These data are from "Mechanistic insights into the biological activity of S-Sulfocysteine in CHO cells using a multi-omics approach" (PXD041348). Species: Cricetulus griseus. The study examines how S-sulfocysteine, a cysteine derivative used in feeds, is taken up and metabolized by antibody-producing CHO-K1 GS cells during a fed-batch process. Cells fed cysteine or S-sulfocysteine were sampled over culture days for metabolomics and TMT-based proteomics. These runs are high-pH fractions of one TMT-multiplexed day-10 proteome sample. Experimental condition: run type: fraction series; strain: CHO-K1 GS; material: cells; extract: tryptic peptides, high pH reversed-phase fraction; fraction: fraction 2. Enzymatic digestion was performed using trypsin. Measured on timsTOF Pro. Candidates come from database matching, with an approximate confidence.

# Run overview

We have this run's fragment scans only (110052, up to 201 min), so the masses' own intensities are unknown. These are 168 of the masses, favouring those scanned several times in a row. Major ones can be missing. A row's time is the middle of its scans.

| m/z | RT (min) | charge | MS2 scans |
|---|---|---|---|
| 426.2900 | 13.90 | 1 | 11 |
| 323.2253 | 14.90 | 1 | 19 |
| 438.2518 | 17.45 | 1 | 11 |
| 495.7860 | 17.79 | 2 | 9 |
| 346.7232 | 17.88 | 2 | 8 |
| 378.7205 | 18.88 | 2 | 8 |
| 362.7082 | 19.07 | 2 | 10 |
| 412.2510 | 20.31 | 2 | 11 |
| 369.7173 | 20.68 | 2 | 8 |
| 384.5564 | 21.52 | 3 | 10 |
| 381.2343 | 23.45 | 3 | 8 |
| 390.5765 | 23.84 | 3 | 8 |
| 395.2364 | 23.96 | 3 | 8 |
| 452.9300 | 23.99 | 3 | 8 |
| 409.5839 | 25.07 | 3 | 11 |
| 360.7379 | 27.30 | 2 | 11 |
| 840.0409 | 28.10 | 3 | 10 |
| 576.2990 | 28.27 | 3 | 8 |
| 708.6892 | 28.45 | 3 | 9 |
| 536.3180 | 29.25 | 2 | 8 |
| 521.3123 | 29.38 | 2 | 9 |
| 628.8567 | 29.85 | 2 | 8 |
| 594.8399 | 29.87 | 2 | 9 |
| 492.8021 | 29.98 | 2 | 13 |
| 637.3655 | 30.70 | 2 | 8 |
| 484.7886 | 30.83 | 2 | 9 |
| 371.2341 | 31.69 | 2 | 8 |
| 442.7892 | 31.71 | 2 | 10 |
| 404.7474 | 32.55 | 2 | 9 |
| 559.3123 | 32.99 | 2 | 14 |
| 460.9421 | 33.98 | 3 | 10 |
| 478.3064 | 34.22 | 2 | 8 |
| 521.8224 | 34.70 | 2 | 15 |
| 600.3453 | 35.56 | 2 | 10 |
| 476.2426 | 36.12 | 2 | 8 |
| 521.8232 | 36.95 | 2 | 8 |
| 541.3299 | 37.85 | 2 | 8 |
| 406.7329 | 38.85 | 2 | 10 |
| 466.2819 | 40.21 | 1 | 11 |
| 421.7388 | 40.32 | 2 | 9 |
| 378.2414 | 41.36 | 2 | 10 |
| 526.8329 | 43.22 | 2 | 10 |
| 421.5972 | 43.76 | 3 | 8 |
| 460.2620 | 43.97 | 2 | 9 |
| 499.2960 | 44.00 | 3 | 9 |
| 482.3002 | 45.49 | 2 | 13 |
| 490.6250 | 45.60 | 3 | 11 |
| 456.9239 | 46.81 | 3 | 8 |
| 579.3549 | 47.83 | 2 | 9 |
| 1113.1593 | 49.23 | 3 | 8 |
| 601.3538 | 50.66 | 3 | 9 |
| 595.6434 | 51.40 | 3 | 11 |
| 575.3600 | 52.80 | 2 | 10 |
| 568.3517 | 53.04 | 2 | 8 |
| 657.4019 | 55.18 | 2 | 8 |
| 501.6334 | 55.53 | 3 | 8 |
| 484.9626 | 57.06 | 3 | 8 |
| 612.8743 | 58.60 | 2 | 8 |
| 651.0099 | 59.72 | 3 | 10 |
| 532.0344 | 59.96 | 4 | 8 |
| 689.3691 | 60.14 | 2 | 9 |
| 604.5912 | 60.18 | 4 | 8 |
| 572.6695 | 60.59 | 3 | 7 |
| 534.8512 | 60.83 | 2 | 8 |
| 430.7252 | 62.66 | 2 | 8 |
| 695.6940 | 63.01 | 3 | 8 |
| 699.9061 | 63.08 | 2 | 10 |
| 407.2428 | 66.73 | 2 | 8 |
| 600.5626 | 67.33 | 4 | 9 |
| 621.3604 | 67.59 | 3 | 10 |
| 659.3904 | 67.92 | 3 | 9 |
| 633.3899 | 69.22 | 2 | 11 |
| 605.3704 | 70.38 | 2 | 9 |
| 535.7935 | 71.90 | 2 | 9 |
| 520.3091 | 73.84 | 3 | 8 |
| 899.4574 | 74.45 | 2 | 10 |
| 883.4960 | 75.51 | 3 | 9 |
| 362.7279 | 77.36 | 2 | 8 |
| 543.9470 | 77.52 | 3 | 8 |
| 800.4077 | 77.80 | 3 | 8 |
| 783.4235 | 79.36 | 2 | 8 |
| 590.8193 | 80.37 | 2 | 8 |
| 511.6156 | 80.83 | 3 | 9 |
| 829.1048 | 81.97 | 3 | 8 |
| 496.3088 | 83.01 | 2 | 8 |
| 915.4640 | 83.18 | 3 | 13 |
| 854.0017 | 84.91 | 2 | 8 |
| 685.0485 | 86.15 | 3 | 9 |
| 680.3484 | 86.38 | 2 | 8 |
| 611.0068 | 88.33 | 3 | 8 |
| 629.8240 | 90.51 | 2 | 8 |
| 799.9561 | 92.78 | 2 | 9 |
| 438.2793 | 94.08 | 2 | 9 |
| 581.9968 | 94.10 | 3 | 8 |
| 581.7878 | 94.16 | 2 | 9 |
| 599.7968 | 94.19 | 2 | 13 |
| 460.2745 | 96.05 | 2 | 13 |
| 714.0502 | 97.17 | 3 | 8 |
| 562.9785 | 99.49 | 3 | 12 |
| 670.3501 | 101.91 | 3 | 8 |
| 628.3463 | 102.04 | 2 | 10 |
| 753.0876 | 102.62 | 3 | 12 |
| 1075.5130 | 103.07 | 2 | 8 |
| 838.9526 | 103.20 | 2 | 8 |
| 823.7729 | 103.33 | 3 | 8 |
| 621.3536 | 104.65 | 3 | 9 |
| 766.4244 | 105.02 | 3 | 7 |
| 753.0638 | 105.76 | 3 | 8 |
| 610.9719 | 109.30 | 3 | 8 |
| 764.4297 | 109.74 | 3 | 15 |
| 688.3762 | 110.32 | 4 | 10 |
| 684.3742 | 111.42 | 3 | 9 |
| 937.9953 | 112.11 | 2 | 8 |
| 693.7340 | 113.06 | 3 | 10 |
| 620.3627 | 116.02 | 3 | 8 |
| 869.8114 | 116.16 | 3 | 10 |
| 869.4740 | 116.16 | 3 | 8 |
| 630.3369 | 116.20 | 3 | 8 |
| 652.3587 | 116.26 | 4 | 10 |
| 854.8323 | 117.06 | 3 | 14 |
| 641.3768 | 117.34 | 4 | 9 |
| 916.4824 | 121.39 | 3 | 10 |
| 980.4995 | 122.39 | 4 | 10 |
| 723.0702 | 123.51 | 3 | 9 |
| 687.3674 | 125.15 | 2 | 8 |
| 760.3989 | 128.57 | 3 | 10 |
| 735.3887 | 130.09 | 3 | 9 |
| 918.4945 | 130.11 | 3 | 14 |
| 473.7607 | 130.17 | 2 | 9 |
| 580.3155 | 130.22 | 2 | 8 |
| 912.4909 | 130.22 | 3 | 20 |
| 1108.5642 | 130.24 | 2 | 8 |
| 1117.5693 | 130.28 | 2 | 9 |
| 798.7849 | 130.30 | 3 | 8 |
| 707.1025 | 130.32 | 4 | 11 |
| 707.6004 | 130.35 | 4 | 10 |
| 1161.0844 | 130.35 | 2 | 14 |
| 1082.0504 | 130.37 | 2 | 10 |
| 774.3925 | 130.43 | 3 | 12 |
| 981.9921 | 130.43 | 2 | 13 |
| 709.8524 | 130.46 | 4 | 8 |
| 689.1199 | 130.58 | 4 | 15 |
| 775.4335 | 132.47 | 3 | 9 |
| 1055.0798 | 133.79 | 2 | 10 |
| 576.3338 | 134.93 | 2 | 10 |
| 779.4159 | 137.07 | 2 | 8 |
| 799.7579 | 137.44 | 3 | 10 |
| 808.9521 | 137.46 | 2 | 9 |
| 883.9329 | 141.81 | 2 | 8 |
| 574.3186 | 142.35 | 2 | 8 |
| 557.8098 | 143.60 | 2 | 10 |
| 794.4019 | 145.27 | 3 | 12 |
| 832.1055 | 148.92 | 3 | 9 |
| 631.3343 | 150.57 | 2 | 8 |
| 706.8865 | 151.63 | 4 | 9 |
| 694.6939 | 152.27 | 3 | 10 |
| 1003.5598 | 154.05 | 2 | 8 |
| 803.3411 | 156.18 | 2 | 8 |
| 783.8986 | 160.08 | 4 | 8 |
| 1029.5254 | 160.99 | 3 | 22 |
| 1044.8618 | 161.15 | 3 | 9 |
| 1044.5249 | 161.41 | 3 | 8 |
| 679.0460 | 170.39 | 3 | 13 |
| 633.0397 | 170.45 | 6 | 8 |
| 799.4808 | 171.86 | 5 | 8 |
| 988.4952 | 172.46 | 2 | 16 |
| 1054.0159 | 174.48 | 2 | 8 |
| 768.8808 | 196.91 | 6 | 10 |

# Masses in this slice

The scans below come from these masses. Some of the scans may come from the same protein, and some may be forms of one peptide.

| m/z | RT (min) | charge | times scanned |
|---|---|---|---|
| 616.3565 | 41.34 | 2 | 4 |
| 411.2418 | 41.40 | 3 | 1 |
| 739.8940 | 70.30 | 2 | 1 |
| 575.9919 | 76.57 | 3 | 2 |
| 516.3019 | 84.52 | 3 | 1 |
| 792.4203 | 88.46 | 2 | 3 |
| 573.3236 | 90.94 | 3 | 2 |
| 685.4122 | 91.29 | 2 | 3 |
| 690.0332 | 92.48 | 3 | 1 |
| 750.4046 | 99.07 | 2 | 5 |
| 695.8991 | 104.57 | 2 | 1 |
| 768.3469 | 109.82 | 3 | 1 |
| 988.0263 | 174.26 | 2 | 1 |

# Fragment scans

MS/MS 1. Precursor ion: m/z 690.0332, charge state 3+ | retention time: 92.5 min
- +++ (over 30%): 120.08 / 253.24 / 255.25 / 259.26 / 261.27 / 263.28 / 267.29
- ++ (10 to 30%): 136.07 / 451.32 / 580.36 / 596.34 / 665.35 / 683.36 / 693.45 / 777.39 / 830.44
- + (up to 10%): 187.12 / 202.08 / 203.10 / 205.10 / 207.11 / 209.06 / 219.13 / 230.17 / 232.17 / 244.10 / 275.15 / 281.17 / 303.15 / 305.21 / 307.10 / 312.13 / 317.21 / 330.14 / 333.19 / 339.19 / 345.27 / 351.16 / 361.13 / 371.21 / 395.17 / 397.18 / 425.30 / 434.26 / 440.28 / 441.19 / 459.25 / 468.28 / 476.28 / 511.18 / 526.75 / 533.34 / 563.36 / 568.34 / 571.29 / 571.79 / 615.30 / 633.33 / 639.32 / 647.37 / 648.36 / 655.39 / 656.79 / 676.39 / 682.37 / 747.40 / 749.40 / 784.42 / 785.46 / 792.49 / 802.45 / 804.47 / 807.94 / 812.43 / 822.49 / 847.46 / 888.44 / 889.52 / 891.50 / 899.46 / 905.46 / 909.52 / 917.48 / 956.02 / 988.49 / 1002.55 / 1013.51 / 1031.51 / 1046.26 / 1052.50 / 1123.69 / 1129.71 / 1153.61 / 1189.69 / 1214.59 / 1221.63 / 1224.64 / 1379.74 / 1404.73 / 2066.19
Explained peaks: 120.08 [F immonium] | 136.07 [Y immonium] | 305.21 [tag ion] | 312.13 [internal SNQ-H2O] | 330.14 [internal SNQ] | 440.28 [a1] | 451.32 [y1] | 468.28 [b1] | 568.34 [a2] | 580.36 [y2] | 596.34 [b2] | 665.35 [b3-H2O] | 683.36 [b3] | 693.45 [y3] | 804.47 [y4-H2O] | 812.43 [b4-H2O] | 822.49 [y4] | 830.44 [b4] | 891.50 [y5-H2O] | 899.46 [b5-H2O] | 909.52 [y5] | 917.48 [b5] | 1013.51 [b6-H2O] | 1031.51 [b6] | 1221.63 [y8-NH3]
Likeliest peptide: (+304.21)-YQSFSNQSELEK(+304.21)
Confidence: 0.99

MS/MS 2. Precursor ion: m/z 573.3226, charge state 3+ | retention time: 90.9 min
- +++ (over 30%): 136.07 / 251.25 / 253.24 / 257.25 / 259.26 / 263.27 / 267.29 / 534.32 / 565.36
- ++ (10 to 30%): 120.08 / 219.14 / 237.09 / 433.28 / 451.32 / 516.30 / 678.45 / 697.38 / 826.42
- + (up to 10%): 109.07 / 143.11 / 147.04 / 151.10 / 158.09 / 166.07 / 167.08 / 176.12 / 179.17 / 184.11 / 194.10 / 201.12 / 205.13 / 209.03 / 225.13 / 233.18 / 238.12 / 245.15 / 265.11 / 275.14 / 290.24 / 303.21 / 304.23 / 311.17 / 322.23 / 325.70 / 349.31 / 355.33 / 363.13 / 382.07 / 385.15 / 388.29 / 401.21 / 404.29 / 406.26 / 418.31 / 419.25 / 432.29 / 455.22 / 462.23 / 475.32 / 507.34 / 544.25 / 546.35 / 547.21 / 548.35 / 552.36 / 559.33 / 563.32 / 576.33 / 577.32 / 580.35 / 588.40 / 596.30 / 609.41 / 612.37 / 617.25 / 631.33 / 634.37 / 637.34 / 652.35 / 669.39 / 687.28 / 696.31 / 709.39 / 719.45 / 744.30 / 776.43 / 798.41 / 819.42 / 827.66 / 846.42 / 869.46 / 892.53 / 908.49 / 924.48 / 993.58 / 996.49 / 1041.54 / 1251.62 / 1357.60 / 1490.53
Explained peaks: 136.07 [Y immonium] | 433.28 [b1] | 451.32 [y1] | 516.30 [b2-H2O] | 534.32 [b2] | 565.36 [y2] | 669.39 [a3] | 678.45 [y3] | 697.38 [b3] | 826.42 [b4] | 892.53 [y5]
Likeliest peptide: (+304.21)-QTYEVDLNK(+304.21)
Confidence: 0.99

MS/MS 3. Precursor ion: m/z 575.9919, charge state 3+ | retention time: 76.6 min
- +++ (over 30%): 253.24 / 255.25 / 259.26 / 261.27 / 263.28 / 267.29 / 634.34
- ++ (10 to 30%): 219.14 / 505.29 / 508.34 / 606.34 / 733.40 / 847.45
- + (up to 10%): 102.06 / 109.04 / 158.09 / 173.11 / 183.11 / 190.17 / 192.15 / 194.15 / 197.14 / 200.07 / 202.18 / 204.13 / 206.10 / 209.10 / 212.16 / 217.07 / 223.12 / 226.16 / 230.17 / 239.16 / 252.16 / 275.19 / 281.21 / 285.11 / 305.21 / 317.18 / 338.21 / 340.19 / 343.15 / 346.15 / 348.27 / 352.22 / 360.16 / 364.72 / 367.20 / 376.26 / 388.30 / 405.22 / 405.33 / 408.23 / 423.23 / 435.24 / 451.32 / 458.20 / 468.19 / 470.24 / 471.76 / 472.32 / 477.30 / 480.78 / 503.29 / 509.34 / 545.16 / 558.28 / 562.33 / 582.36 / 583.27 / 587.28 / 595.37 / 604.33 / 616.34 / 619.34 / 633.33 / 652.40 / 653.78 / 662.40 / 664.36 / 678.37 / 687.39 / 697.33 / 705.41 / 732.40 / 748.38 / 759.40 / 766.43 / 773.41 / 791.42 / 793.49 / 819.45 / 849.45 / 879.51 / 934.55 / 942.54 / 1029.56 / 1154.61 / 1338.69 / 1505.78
Explained peaks: -
Likeliest peptide: no confident match

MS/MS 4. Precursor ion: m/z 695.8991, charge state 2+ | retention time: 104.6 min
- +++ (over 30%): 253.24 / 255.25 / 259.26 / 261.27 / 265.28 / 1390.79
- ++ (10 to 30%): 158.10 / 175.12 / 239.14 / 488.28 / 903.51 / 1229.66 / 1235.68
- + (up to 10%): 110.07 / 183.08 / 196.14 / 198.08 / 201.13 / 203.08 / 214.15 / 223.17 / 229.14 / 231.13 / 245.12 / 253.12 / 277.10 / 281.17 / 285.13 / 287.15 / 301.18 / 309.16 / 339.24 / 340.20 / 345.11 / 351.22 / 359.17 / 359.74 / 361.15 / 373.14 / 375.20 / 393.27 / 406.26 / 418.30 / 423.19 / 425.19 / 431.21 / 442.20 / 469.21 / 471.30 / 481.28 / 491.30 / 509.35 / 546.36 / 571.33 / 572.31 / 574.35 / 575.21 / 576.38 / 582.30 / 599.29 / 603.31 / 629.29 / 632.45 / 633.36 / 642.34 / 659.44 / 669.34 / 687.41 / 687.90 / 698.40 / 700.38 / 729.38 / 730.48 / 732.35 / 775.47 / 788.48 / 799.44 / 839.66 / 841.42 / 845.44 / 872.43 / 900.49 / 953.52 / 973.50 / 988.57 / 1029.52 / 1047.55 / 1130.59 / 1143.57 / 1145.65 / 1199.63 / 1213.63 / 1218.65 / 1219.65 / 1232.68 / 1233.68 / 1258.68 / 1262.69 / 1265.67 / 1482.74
Explained peaks: 175.12 [y1] | 375.20 [y3] | 418.30 [b1] | 488.28 [y4] | 546.36 [b2] | 603.31 [y5] | 659.44 [b3] | 732.35 [y6] | 788.48 [b4] | 845.44 [y7] | 903.51 [b5] | 973.50 [y8] | 1145.65 [b7] | 1390.79 [precursor]
Likeliest peptide: (+304.21)-LQIEDLEAR
Confidence: 0.90

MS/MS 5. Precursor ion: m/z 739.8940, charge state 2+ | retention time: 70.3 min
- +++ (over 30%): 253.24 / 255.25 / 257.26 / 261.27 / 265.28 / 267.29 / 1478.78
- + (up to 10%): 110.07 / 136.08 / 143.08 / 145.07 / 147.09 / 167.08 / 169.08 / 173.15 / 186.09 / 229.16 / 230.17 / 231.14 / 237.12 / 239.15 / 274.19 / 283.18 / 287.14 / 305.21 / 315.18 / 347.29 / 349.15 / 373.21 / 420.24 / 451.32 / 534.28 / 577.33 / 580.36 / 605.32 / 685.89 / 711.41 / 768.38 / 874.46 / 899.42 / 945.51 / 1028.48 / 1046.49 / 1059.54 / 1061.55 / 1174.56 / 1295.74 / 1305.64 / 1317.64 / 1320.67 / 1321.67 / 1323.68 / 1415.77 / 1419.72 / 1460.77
Explained peaks: 305.21 [tag ion] | 451.32 [y1] | 580.36 [y2] | 711.41 [y3] | 768.38 [b4] | 899.42 [b5] | 1028.48 [b6] | 1478.78 [precursor]
Likeliest peptide: (+304.21)-TM(+15.99)QSMEK(+304.21)
Confidence: 0.25
Other contenders: something unlisted (0.75)

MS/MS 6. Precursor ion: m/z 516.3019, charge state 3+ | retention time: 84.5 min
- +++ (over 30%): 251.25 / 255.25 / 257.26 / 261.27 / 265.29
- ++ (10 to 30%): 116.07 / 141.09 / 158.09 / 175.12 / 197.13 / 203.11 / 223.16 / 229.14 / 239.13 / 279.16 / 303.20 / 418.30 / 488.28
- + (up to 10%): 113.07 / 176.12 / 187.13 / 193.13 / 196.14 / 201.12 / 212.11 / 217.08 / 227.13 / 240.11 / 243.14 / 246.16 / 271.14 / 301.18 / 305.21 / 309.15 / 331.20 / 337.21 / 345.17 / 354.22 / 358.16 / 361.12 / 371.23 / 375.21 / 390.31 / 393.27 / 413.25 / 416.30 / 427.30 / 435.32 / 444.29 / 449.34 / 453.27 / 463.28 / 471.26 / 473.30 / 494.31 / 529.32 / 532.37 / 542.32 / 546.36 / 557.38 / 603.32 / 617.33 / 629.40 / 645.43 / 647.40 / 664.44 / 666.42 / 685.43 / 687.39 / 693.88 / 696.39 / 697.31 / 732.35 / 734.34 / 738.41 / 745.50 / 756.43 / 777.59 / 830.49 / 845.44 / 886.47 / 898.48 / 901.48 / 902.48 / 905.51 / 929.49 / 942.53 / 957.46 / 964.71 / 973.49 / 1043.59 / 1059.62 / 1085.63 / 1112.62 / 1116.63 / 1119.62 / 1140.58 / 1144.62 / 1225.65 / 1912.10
Compared with scan 4, the neutral mass is about 156.10 Da heavier. Recurring here: scan 4's y1, y4, y5, y6, y7 and y8. Shifted by that mass: that scan's b5 to 1059.62 (b6 here).
Explained peaks: 158.09 [y1-NH3] | 175.12 [y1] | 246.16 [y2] | 358.16 [y6-NH3++] | 471.26 [y4-NH3] | 488.28 [y4] | 557.38 [b2-NH3] | 603.32 [y5] | 685.43 [b3-NH3] | 732.35 [y6] | 845.44 [y7] | 973.49 [y8] | 1059.62 [b6]
Likeliest peptide: (+304.21)-RLQIEDLEAR
Confidence: 0.90

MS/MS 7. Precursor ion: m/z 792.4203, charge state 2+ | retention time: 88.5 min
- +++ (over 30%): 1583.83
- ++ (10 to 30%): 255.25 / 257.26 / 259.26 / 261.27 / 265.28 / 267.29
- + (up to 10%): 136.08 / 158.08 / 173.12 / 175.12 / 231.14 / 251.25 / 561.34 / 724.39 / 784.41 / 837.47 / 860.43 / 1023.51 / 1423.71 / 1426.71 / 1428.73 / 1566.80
Explained peaks: 136.08 [Y immonium] | 175.12 [y1] | 561.34 [b2] | 724.39 [b3] | 837.47 [b4] | 860.43 [y7] | 1023.51 [y8] | 1583.83 [precursor]
Likeliest peptide: (+304.21)-QQYLQSIEDR
Confidence: 0.90

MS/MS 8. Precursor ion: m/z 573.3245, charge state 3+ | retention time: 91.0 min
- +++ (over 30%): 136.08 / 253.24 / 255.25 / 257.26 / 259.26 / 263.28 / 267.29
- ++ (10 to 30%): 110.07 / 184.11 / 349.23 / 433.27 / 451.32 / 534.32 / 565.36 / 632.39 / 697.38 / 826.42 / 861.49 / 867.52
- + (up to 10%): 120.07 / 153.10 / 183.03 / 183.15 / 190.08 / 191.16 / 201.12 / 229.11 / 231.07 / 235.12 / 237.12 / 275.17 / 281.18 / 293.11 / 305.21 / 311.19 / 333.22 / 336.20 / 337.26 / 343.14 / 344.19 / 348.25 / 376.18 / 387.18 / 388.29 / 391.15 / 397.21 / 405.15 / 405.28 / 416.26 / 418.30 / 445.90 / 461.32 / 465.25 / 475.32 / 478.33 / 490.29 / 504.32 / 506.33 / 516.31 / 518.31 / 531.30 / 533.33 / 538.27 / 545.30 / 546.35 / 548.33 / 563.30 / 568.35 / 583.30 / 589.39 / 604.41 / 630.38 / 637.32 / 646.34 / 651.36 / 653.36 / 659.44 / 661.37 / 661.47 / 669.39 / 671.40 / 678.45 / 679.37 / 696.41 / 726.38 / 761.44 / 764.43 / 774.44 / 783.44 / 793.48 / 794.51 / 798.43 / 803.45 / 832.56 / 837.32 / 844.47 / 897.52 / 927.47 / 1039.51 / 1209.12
Same precursor as scan 2 and at about the same time. Shared peaks include that scan's b1, b2, b3, b4, y1, y2 and y3.
Explained peaks: 136.08 [Y immonium] | 305.21 [tag ion] | 405.28 [a1] | 433.27 [b1] | 451.32 [y1] | 506.33 [a2] | 516.31 [b2-H2O] | 534.32 [b2] | 548.33 [y2-NH3] | 565.36 [y2] | 669.39 [a3] | 678.45 [y3] | 679.37 [b3-H2O] | 697.38 [b3] | 793.48 [y4] | 798.43 [a4] | 826.42 [b4]
Likeliest peptide: (+304.21)-QTYEVDLNK(+304.21)
Confidence: 0.99

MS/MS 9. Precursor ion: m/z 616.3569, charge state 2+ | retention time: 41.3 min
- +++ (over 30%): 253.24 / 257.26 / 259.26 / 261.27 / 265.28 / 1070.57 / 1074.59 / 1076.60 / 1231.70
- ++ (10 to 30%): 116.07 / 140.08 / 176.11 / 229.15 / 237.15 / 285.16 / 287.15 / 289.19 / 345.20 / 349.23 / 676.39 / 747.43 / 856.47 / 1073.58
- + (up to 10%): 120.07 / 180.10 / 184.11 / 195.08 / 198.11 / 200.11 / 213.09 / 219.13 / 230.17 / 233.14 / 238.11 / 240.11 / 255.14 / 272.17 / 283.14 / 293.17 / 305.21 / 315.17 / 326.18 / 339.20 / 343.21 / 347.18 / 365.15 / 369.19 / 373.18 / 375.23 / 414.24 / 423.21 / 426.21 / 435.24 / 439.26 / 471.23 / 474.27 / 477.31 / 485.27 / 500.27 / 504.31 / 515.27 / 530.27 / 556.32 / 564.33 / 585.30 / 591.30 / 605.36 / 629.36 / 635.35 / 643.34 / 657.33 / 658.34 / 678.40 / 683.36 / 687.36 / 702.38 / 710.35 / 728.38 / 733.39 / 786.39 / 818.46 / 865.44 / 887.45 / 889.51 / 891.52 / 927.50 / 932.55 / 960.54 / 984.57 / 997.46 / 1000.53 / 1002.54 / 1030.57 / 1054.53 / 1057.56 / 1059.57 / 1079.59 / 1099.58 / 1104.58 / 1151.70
Explained peaks: 255.14 [y2-NH3] | 272.17 [y2] | 326.18 [y3-NH3] | 343.21 [y3] | 414.24 [y4] | 485.27 [y5] | 504.31 [b2] | 556.32 [y6] | 605.36 [b3] | 676.39 [b4] | 747.43 [b5] | 818.46 [b6] | 856.47 [y9] | 889.51 [b7] | 960.54 [b8] | 1231.70 [precursor]
Likeliest peptide: (+304.21)-AQTAAAAAPR
Confidence: 0.90

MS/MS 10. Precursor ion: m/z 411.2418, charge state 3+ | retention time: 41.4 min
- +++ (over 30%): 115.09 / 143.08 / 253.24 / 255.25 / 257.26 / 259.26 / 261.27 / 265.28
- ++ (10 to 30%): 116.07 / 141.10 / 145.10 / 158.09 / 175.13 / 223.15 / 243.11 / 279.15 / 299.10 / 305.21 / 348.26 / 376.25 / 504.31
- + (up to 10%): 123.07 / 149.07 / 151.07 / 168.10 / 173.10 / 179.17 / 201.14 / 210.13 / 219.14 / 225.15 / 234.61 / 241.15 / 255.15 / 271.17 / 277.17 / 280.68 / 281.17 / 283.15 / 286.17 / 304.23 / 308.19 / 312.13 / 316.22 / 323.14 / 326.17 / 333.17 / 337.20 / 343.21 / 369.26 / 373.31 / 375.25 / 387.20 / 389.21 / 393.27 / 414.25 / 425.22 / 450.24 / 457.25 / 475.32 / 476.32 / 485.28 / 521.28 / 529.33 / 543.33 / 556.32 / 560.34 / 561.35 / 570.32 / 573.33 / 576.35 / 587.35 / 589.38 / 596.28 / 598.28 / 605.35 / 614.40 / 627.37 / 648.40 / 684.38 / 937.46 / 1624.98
Same neutral mass as scan 9, at another charge and at about the same time. Recurring here: scan 9's b2, b3, y3, y4, y5 and y6.
Explained peaks: 158.09 [y1-NH3] | 255.15 [y2-NH3] | 305.21 [tag ion] | 343.21 [y3] | 348.26 [a1] | 376.25 [b1] | 414.25 [y4] | 476.32 [a2] | 485.28 [y5] | 504.31 [b2] | 556.32 [y6] | 587.35 [b3-H2O] | 605.35 [b3]
Likeliest peptide: (+304.21)-AQTAAAAAPR
Confidence: 0.85
Other contenders: something unlisted (0.15)

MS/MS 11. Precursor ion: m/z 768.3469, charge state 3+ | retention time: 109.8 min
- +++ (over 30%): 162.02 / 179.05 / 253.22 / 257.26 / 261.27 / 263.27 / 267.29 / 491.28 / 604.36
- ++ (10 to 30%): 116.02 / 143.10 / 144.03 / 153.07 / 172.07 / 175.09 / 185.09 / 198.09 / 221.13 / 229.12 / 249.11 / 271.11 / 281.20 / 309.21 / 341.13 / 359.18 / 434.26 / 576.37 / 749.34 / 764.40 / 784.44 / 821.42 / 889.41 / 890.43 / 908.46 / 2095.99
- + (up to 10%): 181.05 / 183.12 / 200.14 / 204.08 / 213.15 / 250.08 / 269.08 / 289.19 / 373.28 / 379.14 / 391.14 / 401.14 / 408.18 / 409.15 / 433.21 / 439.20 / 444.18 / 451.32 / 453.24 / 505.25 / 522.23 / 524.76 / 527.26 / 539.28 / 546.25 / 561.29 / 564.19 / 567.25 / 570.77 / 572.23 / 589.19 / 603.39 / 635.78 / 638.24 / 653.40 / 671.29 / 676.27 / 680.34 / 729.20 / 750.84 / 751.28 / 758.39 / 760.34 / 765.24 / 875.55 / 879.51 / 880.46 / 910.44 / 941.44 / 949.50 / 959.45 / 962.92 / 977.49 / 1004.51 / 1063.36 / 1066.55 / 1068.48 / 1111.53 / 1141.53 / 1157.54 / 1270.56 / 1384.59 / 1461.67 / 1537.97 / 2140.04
Explained peaks: 179.05 [y1] | 434.26 [b1] | 491.28 [b2] | 576.37 [a3] | 604.36 [b3] | 764.40 [b4] | 821.42 [b5] | 890.43 [b6-H2O] | 1068.48 [b7] | 1270.56 [b9] | 1384.59 [b10]
Likeliest peptide: (+304.21)-EGIC(+57.02)GSC(+57.02)AMNINGGNTLAC(+57.02)
Confidence: 0.99

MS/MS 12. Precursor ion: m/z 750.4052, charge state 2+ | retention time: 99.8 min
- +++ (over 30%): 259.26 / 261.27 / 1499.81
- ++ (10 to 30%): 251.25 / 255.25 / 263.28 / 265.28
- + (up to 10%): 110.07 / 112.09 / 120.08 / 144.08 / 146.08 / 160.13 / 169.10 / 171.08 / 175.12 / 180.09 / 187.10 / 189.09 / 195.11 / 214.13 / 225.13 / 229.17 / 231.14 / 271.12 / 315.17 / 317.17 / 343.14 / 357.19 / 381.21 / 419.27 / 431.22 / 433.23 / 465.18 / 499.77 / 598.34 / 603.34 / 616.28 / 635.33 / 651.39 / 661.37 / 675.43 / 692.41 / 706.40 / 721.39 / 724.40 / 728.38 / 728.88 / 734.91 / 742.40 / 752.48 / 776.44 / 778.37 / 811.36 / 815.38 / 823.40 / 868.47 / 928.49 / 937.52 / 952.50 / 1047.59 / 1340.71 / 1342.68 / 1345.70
Explained peaks: 120.08 [F immonium] | 175.12 [y1] | 706.40 [y6-H2O] | 724.40 [y6] | 952.50 [y8] | 1499.81 [precursor]
Likeliest peptide: (+304.21)-NEIDSTLTFR
Confidence: 0.90

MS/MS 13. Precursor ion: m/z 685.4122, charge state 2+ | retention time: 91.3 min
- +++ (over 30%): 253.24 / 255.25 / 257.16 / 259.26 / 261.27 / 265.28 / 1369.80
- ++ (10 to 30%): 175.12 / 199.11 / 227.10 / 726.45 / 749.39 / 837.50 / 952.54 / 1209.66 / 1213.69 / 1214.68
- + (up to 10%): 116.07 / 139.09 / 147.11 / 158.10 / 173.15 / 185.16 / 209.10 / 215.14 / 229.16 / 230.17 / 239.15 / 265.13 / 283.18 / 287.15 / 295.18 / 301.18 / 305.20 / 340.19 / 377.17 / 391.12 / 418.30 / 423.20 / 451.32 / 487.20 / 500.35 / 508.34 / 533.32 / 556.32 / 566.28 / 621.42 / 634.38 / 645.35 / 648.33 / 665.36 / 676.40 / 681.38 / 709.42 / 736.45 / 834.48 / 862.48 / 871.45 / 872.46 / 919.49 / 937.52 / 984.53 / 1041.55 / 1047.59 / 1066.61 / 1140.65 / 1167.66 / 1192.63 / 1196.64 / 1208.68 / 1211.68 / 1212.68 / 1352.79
Explained peaks: 418.30 [b1] | 451.32 [y1] | 508.34 [y2] | 533.32 [b2] | 621.42 [y3] | 676.40 [precursor-H2O++] | 736.45 [y4] | 749.39 [b4] | 834.48 [a5] | 837.50 [y5] | 862.48 [b5] | 919.49 [b6]
Likeliest peptide: (+304.21)-IDTDLGK(+304.21)
Confidence: 0.90
Probably co-isolated: (+304.21)-NPEPELLVR [z=2] - 175.12 [y1] | 500.35 [y4] | 645.35 [b3] | 726.45 [y6] | 871.45 [b5] | 952.54 [y8]

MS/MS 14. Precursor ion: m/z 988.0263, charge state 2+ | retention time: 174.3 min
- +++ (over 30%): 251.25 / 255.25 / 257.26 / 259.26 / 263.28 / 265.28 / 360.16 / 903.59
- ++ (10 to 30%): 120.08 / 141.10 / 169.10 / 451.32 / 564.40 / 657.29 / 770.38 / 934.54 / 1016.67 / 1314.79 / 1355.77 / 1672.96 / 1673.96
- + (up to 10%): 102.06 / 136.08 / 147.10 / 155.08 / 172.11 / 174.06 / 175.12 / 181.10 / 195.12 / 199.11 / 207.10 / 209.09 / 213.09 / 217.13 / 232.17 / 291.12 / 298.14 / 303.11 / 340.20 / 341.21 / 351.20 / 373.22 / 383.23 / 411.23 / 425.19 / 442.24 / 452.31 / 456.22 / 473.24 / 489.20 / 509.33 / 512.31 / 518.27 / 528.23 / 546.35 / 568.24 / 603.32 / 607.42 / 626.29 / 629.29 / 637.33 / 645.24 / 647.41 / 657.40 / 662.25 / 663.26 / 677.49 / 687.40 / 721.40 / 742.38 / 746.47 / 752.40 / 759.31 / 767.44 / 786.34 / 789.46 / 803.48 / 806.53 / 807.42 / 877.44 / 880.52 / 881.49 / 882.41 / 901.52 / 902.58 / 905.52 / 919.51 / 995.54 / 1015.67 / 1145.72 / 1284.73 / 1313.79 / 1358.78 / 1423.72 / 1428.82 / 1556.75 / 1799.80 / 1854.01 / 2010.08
Explained peaks: 102.06 [E immonium] | 120.08 [F immonium] | 174.06 [b1] | 298.14 [internal PAE] | 360.16 [internal PFD] | 411.23 [internal PAEL] | 451.32 [y1] | 489.20 [internal EPFD] | 564.40 [y2] | 657.29 [internal PFDPAE] | 657.40 [y9++] | 662.25 [b5] | 677.49 [y3] | 759.31 [b6] | 806.53 [y4] | 903.59 [y5] | 1016.67 [y6] | 1145.72 [y7] | 1313.79 [y9] | 1428.82 [y10] | 1672.96 [y12] | 1673.96 [y12 isotope]
Likeliest peptide: (+42.01)-MEPFDPAELPELLK(+304.21)
Confidence: 0.99

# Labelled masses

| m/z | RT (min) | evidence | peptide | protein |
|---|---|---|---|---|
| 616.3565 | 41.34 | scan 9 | (+304.21)-AQTAAAAAPR | Sdhb |
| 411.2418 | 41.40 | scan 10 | (+304.21)-AQTAAAAAPR | Sdhb |
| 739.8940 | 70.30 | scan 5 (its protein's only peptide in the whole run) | (+304.21)-TM(+15.99)QSMEK(+304.21) (only a guess) | Receptor-type tyrosine-protein phosphatase delta (G3HG11), if the peptide is right (rests on one peptide) |
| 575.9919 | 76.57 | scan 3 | not assigned | - |
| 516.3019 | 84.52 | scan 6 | (+304.21)-RLQIEDLEAR | Cartilage intermediate layer protein 1 (A0A061INW2) |
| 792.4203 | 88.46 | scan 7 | (+304.21)-QQYLQSIEDR | Sdhb |
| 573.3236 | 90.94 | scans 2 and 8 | (+304.21)-QTYEVDLNK(+304.21) | Sdhb |
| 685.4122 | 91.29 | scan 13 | (+304.21)-IDTDLGK(+304.21) | Sdhb |
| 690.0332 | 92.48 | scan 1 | (+304.21)-YQSFSNQSELEK(+304.21) | Prim1 |
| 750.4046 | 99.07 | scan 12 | (+304.21)-NEIDSTLTFR | Sdhb |
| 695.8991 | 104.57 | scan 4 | (+304.21)-LQIEDLEAR | Cartilage intermediate layer protein 1 (A0A061INW2) |
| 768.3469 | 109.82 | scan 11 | (+304.21)-EGIC(+57.02)GSC(+57.02)AMNINGGNTLAC(+57.02) | Sdhb |
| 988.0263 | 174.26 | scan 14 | (+42.01)-MEPFDPAELPELLK(+304.21) | Prim1 |

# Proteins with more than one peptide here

- Scans 1 and 14: 2 peptides of DNA primase (Prim1, A0A9J7J944). These scans cover residues 1-14 and 57-68 of its 420 residues.
- Scans 2, 7, 8, 9, 10, 11, 12 and 13: 6 peptides of Succinate dehydrogenase [ubiquinone] iron-sulfur subunit, mitochondrial (Sdhb, A0A3L7I8S0). These scans cover residues 35-44, 65-73, 87-96, 101-119, 123-129 and 174-183 of its 286 residues.
- Scans 4 and 6: 2 peptides of Cartilage intermediate layer protein 1 (H671_1g1167, A0A061INW2). These scans cover residues 59-68 of its 704 residues.